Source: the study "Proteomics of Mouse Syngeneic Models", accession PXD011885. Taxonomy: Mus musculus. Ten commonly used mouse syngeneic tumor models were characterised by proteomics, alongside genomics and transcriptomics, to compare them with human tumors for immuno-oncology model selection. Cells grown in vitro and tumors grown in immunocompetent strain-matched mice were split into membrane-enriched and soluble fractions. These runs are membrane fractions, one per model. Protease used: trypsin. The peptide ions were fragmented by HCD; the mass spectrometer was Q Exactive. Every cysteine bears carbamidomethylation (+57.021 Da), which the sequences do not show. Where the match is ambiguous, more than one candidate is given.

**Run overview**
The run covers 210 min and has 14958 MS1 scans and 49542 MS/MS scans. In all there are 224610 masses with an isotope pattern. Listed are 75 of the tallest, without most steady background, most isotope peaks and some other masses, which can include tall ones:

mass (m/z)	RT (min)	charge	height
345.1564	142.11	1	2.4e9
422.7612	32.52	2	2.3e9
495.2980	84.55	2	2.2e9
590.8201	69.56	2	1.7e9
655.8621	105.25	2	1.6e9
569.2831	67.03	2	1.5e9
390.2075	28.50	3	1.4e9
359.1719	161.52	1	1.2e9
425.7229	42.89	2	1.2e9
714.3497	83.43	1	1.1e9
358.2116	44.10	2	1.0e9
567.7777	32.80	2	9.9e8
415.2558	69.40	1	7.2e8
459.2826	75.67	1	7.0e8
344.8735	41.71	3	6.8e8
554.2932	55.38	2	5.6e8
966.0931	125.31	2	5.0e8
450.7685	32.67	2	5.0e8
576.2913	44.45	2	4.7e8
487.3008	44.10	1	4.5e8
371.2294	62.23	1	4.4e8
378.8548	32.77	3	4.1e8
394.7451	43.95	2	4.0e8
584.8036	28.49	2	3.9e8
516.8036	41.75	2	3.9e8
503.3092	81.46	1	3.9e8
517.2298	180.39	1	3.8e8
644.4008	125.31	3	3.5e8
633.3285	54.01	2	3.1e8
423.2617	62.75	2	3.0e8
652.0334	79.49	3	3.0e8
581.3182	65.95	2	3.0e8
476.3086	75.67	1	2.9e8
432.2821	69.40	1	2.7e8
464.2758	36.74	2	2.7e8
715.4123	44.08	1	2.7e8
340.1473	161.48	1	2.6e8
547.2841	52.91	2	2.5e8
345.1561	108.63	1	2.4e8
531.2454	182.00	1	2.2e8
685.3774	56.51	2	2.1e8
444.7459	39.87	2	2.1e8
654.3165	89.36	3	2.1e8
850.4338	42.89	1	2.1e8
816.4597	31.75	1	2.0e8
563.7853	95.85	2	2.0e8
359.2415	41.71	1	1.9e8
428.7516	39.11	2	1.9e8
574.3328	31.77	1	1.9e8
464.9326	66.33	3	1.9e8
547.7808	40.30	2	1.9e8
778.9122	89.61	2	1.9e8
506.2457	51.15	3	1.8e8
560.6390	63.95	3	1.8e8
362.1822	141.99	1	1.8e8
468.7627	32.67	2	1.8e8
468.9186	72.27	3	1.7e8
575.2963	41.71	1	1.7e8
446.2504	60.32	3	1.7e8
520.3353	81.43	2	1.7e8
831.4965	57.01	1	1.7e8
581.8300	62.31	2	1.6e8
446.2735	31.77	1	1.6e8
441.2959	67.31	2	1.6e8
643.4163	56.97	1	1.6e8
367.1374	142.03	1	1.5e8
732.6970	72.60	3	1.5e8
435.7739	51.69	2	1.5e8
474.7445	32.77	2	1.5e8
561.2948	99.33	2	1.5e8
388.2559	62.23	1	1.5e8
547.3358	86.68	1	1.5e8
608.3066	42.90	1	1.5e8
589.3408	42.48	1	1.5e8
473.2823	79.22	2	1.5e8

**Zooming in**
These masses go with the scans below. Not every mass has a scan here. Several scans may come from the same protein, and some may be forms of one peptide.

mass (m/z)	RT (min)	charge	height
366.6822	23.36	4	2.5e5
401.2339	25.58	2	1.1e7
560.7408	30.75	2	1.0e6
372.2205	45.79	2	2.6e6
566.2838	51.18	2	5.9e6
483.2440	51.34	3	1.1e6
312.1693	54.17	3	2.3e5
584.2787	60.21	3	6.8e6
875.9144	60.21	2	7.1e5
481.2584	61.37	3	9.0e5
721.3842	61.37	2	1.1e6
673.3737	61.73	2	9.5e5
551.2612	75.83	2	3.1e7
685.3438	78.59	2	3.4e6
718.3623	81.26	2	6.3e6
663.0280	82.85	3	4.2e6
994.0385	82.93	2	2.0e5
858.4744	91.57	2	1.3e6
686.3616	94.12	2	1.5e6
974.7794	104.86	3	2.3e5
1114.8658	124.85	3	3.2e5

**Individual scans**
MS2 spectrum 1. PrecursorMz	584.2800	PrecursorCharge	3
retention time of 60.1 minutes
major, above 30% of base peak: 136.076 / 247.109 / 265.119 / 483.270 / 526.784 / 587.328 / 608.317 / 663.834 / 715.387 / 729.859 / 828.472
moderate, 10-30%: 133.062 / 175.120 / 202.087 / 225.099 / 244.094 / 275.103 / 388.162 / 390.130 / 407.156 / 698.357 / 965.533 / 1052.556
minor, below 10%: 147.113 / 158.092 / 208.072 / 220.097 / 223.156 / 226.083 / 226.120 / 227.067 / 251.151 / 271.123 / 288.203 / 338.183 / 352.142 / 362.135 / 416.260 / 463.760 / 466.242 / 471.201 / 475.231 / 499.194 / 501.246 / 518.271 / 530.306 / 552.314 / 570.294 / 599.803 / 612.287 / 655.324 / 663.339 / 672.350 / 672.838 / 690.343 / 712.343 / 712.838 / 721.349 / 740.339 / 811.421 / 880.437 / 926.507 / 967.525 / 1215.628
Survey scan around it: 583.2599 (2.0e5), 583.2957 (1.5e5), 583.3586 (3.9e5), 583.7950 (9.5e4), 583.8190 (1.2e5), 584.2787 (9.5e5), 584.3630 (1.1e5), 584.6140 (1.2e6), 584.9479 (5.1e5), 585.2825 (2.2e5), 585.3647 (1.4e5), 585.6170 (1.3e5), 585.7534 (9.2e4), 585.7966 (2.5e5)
Matched peaks: 175.120 y1 | 288.203 y2 | 416.260 y3 | 530.306 y4 | 587.328 y5 | 715.387 y6 | 828.472 y7 | 965.533 y8 | 483.270 y8++ | 1052.556 y9 | 526.784 y9++ | 1215.628 y10 | 608.317 y10++ | 672.350 y11++ | 729.859 y12++ | 158.092 y1-NH3 | 698.357 y6-NH3 | 518.271 y9-NH3++ | 599.803 y10-NH3++ | 663.339 y11-H2O++ | 663.834 y11-NH3++ | 721.349 y12-NH3++ | 275.103 b2-H2O | 390.130 b3-H2O | 265.119 a2 | 223.156 int. HL-CO | 225.099 int. SH | 244.094 int. DQ | 251.151 int. HL | 338.183 int. SHL | 388.162 int. YSH | 407.156 int. YDQ | 466.242 int. SHLQ | 501.246 int. YSHL | 136.076 imm. Y
Suggested sequence: EYDQYSHLQGNQLR
Assignment confidence: 0.99
From: T-cell surface glycoprotein CD3 gamma chain (Cd3g, P11942)

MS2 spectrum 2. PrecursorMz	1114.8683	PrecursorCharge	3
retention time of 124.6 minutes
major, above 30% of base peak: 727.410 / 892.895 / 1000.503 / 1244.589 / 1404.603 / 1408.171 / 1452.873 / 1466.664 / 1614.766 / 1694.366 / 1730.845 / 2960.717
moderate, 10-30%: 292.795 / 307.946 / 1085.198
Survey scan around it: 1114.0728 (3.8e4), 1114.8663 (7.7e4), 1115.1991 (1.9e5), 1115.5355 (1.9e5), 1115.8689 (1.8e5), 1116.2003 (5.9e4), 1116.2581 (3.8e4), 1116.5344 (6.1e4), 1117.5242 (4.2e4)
Matched peaks: 727.410 y7 | 1000.503 y10 | 1244.589 y12 | 1466.664 b12 | 1614.766 y16-H2O
Suggested sequence: QFRPPMGSYCLEFPAGFIEDGESPEAAALR
Assignment confidence: 0.60
From: ADP-sugar pyrophosphatase (Nudt5, Q9JKX6), if the peptide is right

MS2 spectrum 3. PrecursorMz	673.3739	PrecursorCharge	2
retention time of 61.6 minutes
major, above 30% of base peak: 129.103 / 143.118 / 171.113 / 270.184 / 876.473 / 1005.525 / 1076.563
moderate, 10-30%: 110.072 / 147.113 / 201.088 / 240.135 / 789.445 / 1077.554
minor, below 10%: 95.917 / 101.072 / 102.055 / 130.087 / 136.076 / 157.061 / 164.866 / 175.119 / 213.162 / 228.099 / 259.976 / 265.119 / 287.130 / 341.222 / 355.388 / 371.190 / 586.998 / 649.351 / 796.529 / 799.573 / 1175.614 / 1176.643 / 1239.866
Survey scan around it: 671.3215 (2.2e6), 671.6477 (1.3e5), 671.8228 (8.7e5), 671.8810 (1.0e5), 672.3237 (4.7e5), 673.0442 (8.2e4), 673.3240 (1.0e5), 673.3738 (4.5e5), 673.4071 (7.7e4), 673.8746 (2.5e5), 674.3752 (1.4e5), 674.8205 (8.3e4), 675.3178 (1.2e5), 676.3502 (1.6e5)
Matched peaks: 147.113 y1 | 789.445 y7 | 876.473 y8 | 1005.525 y9 | 1076.563 y10 | 1175.614 y11 | 171.113 b2 | 270.184 b3 | 341.222 b4 | 129.103 y1-H2O | 130.087 y1-NH3 | 143.118 a2 | 201.088 int. AE | 102.055 imm. E
Suggested sequence: AVVAESLNNTSIK
Assignment confidence: 0.99
From: Replication factor C subunit 1 (Rfc1, P35601)

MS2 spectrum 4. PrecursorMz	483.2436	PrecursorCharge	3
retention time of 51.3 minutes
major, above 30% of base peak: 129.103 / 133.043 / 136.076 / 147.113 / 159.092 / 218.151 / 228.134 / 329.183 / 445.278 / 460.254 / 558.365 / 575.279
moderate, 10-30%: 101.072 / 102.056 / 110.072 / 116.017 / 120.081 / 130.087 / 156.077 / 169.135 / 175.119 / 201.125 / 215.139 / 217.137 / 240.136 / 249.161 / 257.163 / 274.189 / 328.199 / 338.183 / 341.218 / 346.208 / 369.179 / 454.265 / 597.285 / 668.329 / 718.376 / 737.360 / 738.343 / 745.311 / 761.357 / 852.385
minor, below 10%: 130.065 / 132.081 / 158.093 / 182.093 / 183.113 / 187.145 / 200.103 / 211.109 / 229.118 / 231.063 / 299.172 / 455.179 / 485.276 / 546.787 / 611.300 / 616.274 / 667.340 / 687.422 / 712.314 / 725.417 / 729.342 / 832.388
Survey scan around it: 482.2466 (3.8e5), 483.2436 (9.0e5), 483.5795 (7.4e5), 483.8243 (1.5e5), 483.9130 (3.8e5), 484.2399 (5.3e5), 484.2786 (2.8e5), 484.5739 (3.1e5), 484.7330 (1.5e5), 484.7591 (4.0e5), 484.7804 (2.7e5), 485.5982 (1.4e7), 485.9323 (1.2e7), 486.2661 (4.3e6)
Matched peaks: 147.113 y1 | 218.151 y2 | 346.208 y3 | 445.278 y4 | 558.365 y5 | 129.103 y1-H2O | 130.087 y1-NH3 | 201.125 y2-NH3 | 328.199 y3-H2O | 329.183 y3-NH3 | 240.136 b2-H2O | 369.179 b3-H2O | 597.285 b5-H2O | 712.314 b6-H2O | 102.056 a1 | 299.172 int. VQA | 341.218 int. LVQ | 101.072 imm. Q | 133.043 imm. C(cam)
Suggested sequence: EKEIDDCLVQAK
Assignment confidence: 0.90
From: Receptor expression-enhancing protein 1 (Reep1, Q8BGH4)

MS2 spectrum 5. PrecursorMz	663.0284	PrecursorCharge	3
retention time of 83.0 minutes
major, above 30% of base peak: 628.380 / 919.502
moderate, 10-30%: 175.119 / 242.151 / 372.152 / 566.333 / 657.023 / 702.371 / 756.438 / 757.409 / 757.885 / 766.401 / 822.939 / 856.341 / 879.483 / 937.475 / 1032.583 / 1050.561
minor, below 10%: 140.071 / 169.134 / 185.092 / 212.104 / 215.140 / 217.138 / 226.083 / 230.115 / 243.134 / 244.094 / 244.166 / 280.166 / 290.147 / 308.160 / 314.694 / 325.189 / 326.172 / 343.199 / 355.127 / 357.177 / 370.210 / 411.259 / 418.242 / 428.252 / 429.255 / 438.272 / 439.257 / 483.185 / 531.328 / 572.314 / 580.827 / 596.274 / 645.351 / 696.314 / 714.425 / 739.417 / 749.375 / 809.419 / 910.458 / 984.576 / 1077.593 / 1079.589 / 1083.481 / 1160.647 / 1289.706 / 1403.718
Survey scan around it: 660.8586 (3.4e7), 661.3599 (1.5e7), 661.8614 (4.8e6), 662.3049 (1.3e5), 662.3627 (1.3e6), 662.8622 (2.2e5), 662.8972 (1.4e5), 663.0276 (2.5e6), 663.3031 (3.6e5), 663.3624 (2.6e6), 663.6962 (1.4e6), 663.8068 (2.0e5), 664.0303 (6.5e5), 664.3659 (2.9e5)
Matched peaks: 175.119 y1 | 290.147 y2 | 418.242 y3 | 531.328 y4 | 628.380 y5 | 314.694 y5++ | 756.438 y6 | 919.502 y7 | 1032.583 y8 | 1160.647 y9 | 580.827 y9++ | 645.351 y10++ | 702.371 y11++ | 766.401 y12++ | 822.939 y13++ | 879.483 y14++ | 230.115 b2 | 343.199 b3 | 739.417 y6-NH3 | 370.210 y6-NH3++ | 572.314 y9-NH3++ | 757.885 y12-NH3++ | 212.104 b2-H2O | 325.189 b3-H2O | 326.172 b3-NH3 | 438.272 b4-H2O | 439.257 b4-NH3 | 566.333 b5-H2O | 809.419 b7-H2O | 937.475 b8-H2O | 1050.561 b9-H2O | 657.023 precursor-H2O+++ | 215.140 int. TL | 226.083 int. NE-H2O | 242.151 int. LQ | 244.094 int. NE | 372.152 int. QNE
Suggested sequence: QTLLQNEQLYQPLKDR
Assignment confidence: 0.99
From: T-cell surface glycoprotein CD3 gamma chain (Cd3g, P11942)

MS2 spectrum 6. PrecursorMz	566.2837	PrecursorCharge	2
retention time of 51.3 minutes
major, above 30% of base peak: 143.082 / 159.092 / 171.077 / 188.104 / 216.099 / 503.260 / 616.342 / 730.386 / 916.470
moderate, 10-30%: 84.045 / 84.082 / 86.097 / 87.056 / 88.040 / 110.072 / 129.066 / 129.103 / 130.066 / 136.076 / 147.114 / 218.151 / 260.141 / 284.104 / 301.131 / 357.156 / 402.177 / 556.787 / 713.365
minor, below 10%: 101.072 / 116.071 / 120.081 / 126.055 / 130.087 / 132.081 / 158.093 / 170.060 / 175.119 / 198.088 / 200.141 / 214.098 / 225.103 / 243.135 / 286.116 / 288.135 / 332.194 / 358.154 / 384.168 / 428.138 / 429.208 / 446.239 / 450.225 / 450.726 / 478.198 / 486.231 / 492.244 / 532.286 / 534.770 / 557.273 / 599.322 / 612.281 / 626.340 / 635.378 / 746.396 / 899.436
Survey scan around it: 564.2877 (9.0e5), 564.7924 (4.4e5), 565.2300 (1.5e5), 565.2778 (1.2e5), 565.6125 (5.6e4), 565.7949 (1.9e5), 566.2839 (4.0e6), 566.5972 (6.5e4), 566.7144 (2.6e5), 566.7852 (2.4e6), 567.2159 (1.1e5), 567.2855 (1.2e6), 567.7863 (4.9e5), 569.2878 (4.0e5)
Matched peaks: 147.114 y1 | 218.151 y2 | 332.194 y3 | 446.239 y4 | 503.260 y5 | 616.342 y6 | 730.386 y7 | 916.470 y8 | 216.099 b2 | 402.177 b3 | 129.103 y1-H2O | 130.087 y1-NH3 | 200.141 y2-H2O | 429.208 y4-NH3 | 486.231 y5-NH3 | 599.322 y6-NH3 | 713.365 y7-NH3 | 899.436 y8-NH3 | 450.225 y8-NH3++ | 198.088 b2-H2O | 384.168 b3-H2O | 612.281 b5-NH3 | 87.056 a1 | 188.104 a2 | 557.273 precursor-H2O++ | 260.141 int. TW-CO | 286.116 int. GNN | 288.135 int. TW | 301.131 int. WN | 357.156 int. GNNA | 84.082 imm. K-NH3 | 86.097 imm. L/I | 159.092 imm. W
Suggested sequence: NTWNLGNNAK
Assignment confidence: 0.99
From: T-cell surface glycoprotein CD3 gamma chain (Cd3g, P11942)

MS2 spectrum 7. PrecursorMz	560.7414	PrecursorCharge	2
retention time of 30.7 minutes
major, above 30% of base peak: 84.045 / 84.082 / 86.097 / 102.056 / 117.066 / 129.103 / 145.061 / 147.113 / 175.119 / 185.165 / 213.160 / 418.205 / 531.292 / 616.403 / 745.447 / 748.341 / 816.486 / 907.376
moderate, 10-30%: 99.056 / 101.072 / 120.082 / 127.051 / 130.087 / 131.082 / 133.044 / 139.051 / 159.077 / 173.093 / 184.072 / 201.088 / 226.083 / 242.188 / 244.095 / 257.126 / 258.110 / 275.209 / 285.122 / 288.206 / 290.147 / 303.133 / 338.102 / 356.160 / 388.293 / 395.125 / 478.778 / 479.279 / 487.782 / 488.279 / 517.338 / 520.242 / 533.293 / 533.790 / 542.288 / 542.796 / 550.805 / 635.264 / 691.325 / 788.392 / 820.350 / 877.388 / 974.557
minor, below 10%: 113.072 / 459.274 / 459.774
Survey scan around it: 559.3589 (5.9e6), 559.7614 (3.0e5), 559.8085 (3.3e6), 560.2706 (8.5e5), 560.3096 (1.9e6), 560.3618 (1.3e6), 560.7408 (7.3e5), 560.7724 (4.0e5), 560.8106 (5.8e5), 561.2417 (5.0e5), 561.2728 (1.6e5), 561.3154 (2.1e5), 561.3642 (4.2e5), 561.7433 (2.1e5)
Matched peaks: 175.119 y1 | 290.147 y2 | 418.205 y3 | 531.292 y4 | 691.325 y5 | 748.341 y6 | 877.388 y7 | 244.095 b2 | 226.083 b2-H2O | 102.056 a1 | 84.045 imm. E-H2O | 86.097 imm. L/I | 101.072 imm. Q | 133.044 imm. C(cam)
Suggested sequence: ENEGCLQDR
Assignment confidence: 0.99
From: Ankyrin repeat and LEM domain-containing protein 2 (Ankle2, Q6P1H6)

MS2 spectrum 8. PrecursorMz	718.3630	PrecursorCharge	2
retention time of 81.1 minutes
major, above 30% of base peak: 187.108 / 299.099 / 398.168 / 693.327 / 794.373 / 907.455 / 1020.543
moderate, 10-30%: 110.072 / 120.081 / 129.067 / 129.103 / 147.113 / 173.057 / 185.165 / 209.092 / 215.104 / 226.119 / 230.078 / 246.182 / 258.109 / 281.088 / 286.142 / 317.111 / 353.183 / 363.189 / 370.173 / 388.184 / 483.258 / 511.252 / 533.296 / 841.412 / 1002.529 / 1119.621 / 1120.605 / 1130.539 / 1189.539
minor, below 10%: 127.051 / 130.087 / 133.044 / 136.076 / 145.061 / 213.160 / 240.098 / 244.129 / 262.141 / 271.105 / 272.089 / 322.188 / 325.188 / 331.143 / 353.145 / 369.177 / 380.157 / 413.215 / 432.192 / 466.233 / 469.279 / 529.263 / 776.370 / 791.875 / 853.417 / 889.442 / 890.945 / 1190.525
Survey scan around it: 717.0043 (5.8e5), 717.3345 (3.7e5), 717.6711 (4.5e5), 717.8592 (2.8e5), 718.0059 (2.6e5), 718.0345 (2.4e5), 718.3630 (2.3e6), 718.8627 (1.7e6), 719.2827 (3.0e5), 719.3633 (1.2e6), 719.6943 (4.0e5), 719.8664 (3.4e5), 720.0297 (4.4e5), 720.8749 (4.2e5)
Matched peaks: 147.113 y1 | 262.141 y2 | 363.189 y3 | 533.296 y5 | 693.327 y6 | 794.373 y7 | 907.455 y8 | 1020.543 y9 | 1119.621 y10 | 173.057 b2 | 230.078 b3 | 317.111 b4 | 529.263 b6 | 129.103 y1-H2O | 130.087 y1-NH3 | 244.129 y2-H2O | 776.370 y7-H2O | 889.442 y8-H2O | 1002.529 y9-H2O | 299.099 b4-H2O | 398.168 b5-H2O | 511.252 b6-H2O | 145.061 a2 | 185.165 int. VL-CO | 187.108 int. SV | 213.160 int. VL | 331.143 int. CGL | 432.192 int. LTCG | 133.044 imm. C(cam)
Suggested sequence: GDGSVLLTCGLTDK
Assignment confidence: 0.99
From: T-cell surface glycoprotein CD3 gamma chain (Cd3g, P11942)

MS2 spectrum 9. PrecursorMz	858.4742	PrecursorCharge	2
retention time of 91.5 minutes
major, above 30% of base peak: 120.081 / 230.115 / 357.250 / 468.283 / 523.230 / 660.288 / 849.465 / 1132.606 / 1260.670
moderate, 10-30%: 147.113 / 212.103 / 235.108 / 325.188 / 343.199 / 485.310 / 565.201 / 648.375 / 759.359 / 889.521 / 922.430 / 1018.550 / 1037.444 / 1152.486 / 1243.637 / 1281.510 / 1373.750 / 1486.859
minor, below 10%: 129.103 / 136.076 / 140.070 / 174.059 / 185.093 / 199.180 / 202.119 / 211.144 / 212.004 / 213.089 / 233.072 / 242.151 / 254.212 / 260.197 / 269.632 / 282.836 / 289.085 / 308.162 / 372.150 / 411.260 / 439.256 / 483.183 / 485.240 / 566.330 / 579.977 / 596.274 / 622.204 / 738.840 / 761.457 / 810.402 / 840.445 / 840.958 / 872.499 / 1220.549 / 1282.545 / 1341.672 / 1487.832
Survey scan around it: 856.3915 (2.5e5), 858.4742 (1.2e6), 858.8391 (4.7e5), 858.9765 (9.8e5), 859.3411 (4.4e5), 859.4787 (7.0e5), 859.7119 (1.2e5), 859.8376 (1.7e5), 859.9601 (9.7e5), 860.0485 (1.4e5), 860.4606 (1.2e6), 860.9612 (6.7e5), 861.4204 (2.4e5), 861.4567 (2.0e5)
Against scan 5, this peptide measures about 271.13 Da lighter. Shared peaks include scan 5's b2 and b3. Moved by the same mass: scan 5's y3 to 147.113 (y1 here), y4 to 260.197 (y2 here), y5 to 357.250 (y3 here), y6 to 485.310 (y4 here), y7 to 648.375 (y5 here).
Matched peaks: 147.113 y1 | 260.197 y2 | 357.250 y3 | 485.310 y4 | 648.375 y5 | 761.457 y6 | 889.521 y7 | 1018.550 y8 | 1132.606 y9 | 1260.670 y10 | 1373.750 y11 | 230.115 b2 | 343.199 b3 | 129.103 y1-H2O | 468.283 y4-NH3 | 872.499 y7-NH3 | 1243.637 y10-NH3 | 212.103 b2-H2O | 213.089 b2-NH3 | 325.188 b3-H2O | 439.256 b4-NH3 | 566.330 b5-H2O | 810.402 b7-NH3 | 1341.672 b11-H2O | 202.119 a2 | 849.465 precursor-H2O++ | 211.144 int. PL | 242.151 int. LQ | 485.240 int. LQNE | 136.076 imm. Y
Suggested sequence: QTLLQNEQLYQPLK
Assignment confidence: 0.99
From: T-cell surface glycoprotein CD3 gamma chain (Cd3g, P11942)

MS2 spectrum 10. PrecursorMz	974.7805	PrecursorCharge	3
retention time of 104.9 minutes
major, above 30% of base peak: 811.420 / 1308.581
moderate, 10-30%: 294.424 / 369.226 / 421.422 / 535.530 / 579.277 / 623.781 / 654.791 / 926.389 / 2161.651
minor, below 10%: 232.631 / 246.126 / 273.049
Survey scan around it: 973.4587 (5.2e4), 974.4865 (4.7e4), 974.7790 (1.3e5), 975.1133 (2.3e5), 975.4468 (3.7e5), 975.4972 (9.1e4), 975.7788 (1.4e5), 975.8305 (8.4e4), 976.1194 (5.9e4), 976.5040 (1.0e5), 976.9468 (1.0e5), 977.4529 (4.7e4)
Matched peaks: 579.277 y5 | 926.389 y8 | 1308.581 y12 | 654.791 y12++
Suggested sequence: CGTLSSPPSASEAVAAQPGEVTMDAMMAR
Assignment confidence: 0.60
From: Ankyrin repeat and LEM domain-containing protein 2 (Ankle2, Q6P1H6), if the peptide is right

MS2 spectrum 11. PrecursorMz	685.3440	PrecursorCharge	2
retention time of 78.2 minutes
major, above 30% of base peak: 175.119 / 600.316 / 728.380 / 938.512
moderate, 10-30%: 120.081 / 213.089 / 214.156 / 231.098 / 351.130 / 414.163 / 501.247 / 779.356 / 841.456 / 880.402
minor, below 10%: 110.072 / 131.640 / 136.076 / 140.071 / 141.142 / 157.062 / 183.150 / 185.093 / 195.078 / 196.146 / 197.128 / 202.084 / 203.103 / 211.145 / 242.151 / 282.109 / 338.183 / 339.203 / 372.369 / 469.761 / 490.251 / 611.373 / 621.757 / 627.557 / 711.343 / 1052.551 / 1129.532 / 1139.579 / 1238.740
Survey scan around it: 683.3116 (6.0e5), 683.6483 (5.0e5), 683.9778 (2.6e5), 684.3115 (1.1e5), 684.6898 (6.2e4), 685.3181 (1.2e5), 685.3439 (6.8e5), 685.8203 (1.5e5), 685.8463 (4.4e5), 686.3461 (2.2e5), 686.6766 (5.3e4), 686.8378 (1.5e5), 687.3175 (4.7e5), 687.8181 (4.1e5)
Matched peaks: 175.119 y1 | 338.183 y2 | 501.247 y3 | 600.316 y4 | 728.380 y5 | 841.456 y6 | 938.512 y7 | 469.761 y7++ | 1052.551 y8 | 1139.579 y9 | 231.098 b2 | 711.343 y5-NH3 | 213.089 b2-H2O | 414.163 b4-H2O | 203.103 a2 | 183.150 int. PL-CO | 202.084 int. SN | 211.145 int. PL | 214.156 int. LQ-CO | 242.151 int. LQ | 339.203 int. PLQ | 136.076 imm. Y
Suggested sequence: ETSNPLQVYYR
Assignment confidence: 0.99
From: T-cell surface glycoprotein CD3 gamma chain (Cd3g, P11942)

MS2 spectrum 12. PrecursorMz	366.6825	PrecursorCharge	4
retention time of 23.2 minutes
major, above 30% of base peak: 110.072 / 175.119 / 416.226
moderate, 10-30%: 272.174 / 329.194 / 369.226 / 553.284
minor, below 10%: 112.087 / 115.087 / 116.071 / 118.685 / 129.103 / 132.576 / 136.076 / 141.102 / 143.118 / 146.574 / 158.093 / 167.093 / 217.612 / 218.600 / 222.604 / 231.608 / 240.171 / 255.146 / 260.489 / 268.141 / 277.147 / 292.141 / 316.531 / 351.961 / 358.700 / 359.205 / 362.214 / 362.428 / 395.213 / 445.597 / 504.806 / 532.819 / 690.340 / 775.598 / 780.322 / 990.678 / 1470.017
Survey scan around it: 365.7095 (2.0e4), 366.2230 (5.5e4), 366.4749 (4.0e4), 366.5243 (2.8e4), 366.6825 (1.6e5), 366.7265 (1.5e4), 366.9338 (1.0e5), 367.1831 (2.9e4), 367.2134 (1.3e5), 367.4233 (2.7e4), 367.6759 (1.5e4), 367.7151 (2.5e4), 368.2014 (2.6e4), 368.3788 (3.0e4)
Matched peaks: 175.119 y1 | 329.194 y3 | 416.226 y4 | 553.284 y5 | 277.147 y5++ | 292.141 b3 | 146.574 b3++ | 158.093 y1-NH3 | 268.141 y5-H2O++ | 231.608 b5-H2O++ | 780.322 b9-H2O | 362.428 precursor-NH3++++ | 110.072 imm. H | 112.087 imm. R-NH3
Suggested sequence: PGHTSSSSGLHSPGR
Assignment confidence: 0.80
From: Ankyrin repeat and LEM domain-containing protein 2 (Ankle2, Q6P1H6), if the peptide is right

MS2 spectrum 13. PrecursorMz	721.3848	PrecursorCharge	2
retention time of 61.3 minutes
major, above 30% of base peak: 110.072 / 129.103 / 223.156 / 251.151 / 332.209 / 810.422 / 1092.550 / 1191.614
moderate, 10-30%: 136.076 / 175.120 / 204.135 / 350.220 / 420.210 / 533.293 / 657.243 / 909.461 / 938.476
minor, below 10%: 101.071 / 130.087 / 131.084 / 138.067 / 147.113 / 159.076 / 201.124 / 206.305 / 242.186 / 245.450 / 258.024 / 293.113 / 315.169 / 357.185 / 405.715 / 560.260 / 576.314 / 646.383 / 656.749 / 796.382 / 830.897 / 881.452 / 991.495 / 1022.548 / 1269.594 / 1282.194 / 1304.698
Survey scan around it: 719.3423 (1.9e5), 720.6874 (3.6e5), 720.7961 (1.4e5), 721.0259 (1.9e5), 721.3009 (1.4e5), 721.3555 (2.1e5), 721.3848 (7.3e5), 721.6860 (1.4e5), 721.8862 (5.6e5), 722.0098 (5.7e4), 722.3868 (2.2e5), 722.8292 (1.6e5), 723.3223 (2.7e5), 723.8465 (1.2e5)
Matched peaks: 147.113 y1 | 204.135 y2 | 420.210 y4 | 533.293 y5 | 646.383 y6 | 991.495 y9 | 1092.550 y10 | 1191.614 y11 | 1304.698 y12 | 251.151 b2 | 350.220 b3 | 796.382 b7 | 909.461 b8 | 1022.548 b9 | 129.103 y1-H2O | 130.087 y1-NH3 | 315.169 y3-H2O | 332.209 b3-H2O | 223.156 a2 | 201.124 int. VT | 110.072 imm. H
Suggested sequence: HLVTSEELISEGK
Assignment confidence: 0.99
From: ADP-sugar pyrophosphatase (Nudt5, Q9JKX6)

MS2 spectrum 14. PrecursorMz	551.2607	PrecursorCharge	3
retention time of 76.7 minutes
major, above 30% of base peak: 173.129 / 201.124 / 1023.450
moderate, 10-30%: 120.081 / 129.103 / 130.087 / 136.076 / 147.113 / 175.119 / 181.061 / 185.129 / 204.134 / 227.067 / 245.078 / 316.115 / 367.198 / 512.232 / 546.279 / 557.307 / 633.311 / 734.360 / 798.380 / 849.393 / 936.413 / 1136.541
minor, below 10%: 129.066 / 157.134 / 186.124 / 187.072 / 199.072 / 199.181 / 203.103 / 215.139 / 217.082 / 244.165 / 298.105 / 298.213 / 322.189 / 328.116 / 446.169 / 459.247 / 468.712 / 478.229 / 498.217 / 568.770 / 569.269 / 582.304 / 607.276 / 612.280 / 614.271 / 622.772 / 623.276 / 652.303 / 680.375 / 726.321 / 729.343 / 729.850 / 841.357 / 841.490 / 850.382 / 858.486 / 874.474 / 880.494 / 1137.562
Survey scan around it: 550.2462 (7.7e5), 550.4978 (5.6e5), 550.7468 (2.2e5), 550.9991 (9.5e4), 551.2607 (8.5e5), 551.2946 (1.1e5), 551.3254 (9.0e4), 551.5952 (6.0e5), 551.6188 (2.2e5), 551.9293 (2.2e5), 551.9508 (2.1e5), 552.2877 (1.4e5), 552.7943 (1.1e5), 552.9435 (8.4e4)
Matched peaks: 175.119 y1 | 322.189 y2 | 459.247 y3 | 546.279 y4 | 633.311 y5 | 734.360 y6 | 849.393 y7 | 936.413 y8 | 468.712 y8++ | 1023.450 y9 | 512.232 y9++ | 1136.541 y10 | 568.770 y10++ | 726.321 y13++ | 201.124 b2 | 498.217 b5-H2O | 173.129 a2 | 157.134 int. AL-CO | 185.129 int. AL | 187.072 int. DA | 199.072 int. DT-H2O | 217.082 int. DT | 227.067 int. ED-H2O | 245.078 int. ED | 298.105 int. EDA-H2O | 316.115 int. EDA | 120.081 imm. F
Suggested sequence: SLEDALSSDTSSHFR
Assignment confidence: 0.75

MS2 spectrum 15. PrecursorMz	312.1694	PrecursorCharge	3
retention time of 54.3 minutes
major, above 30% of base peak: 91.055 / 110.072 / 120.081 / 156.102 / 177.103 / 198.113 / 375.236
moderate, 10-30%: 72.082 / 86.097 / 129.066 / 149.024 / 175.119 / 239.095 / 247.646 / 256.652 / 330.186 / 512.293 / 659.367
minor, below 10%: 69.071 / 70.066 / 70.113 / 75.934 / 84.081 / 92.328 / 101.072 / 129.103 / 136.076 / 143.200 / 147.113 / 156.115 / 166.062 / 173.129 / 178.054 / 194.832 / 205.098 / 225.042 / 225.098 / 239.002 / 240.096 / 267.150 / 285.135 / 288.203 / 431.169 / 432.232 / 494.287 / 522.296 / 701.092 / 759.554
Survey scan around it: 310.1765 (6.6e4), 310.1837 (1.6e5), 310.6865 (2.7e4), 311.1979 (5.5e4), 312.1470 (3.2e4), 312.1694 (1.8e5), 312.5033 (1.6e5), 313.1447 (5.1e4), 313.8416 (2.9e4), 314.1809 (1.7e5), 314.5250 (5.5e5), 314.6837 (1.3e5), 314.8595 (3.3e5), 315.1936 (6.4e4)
Matched peaks: 175.119 y1 | 288.203 y2 | 375.236 y3 | 512.293 y4 | 256.652 y4++ | 659.367 y5 | 330.186 y5++ | 432.232 y7++ | 129.066 b2 | 494.287 y4-H2O | 247.646 y4-H2O++ | 101.072 a2 | 177.103 int. GF-CO | 205.098 int. GF | 225.098 int. HS | 285.135 int. FH | 86.097 imm. L/I | 110.072 imm. H | 120.081 imm. F
Suggested sequence: AGFFHSIR
Assignment confidence: 0.99
From: Ankyrin repeat and LEM domain-containing protein 2 (Ankle2, Q6P1H6)

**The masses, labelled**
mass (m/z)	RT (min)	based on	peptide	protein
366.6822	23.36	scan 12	PGHTSSSSGLHSPGR (uncertain)	Ankle2, if the peptide is right
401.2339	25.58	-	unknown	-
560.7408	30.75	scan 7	ENEGCLQDR	Ankle2
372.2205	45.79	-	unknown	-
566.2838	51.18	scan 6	NTWNLGNNAK	Cd3g
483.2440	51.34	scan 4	EKEIDDCLVQAK	Reep1
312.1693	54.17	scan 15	AGFFHSIR	Ankle2
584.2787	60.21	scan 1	EYDQYSHLQGNQLR	Cd3g
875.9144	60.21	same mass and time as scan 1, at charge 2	EYDQYSHLQGNQLR	Cd3g
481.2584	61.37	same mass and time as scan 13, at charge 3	HLVTSEELISEGK	Nudt5
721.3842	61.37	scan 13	HLVTSEELISEGK	Nudt5
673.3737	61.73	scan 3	AVVAESLNNTSIK	Rfc1
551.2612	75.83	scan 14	SLEDALSSDTSSHFR (uncertain)	-
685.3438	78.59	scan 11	ETSNPLQVYYR	Cd3g
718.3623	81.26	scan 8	GDGSVLLTCGLTDK	Cd3g
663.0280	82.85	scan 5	QTLLQNEQLYQPLKDR	Cd3g
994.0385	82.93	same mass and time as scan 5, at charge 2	QTLLQNEQLYQPLKDR	Cd3g
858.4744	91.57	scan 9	QTLLQNEQLYQPLK	Cd3g
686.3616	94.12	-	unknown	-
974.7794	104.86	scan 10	CGTLSSPPSASEAVAAQPGEVTMDAMMAR (uncertain)	Ankle2, if the peptide is right
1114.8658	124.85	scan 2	QFRPPMGSYCLEFPAGFIEDGESPEAAALR (uncertain)	Nudt5, if the peptide is right

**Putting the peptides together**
- Scans 1, 5, 6, 8, 9 and 11: 6 peptides of T-cell surface glycoprotein CD3 gamma chain (Cd3g, P11942). These scans cover residues 38-51, 70-79, 92-102 and 151-180 of its 182 residues.
- Scans 7 and 15: 2 peptides of Ankyrin repeat and LEM domain-containing protein 2 (Ankle2, Q6P1H6). These scans cover residues 554-561 and 625-633 of its 964 residues. Scans 10 and 12 may belong here too.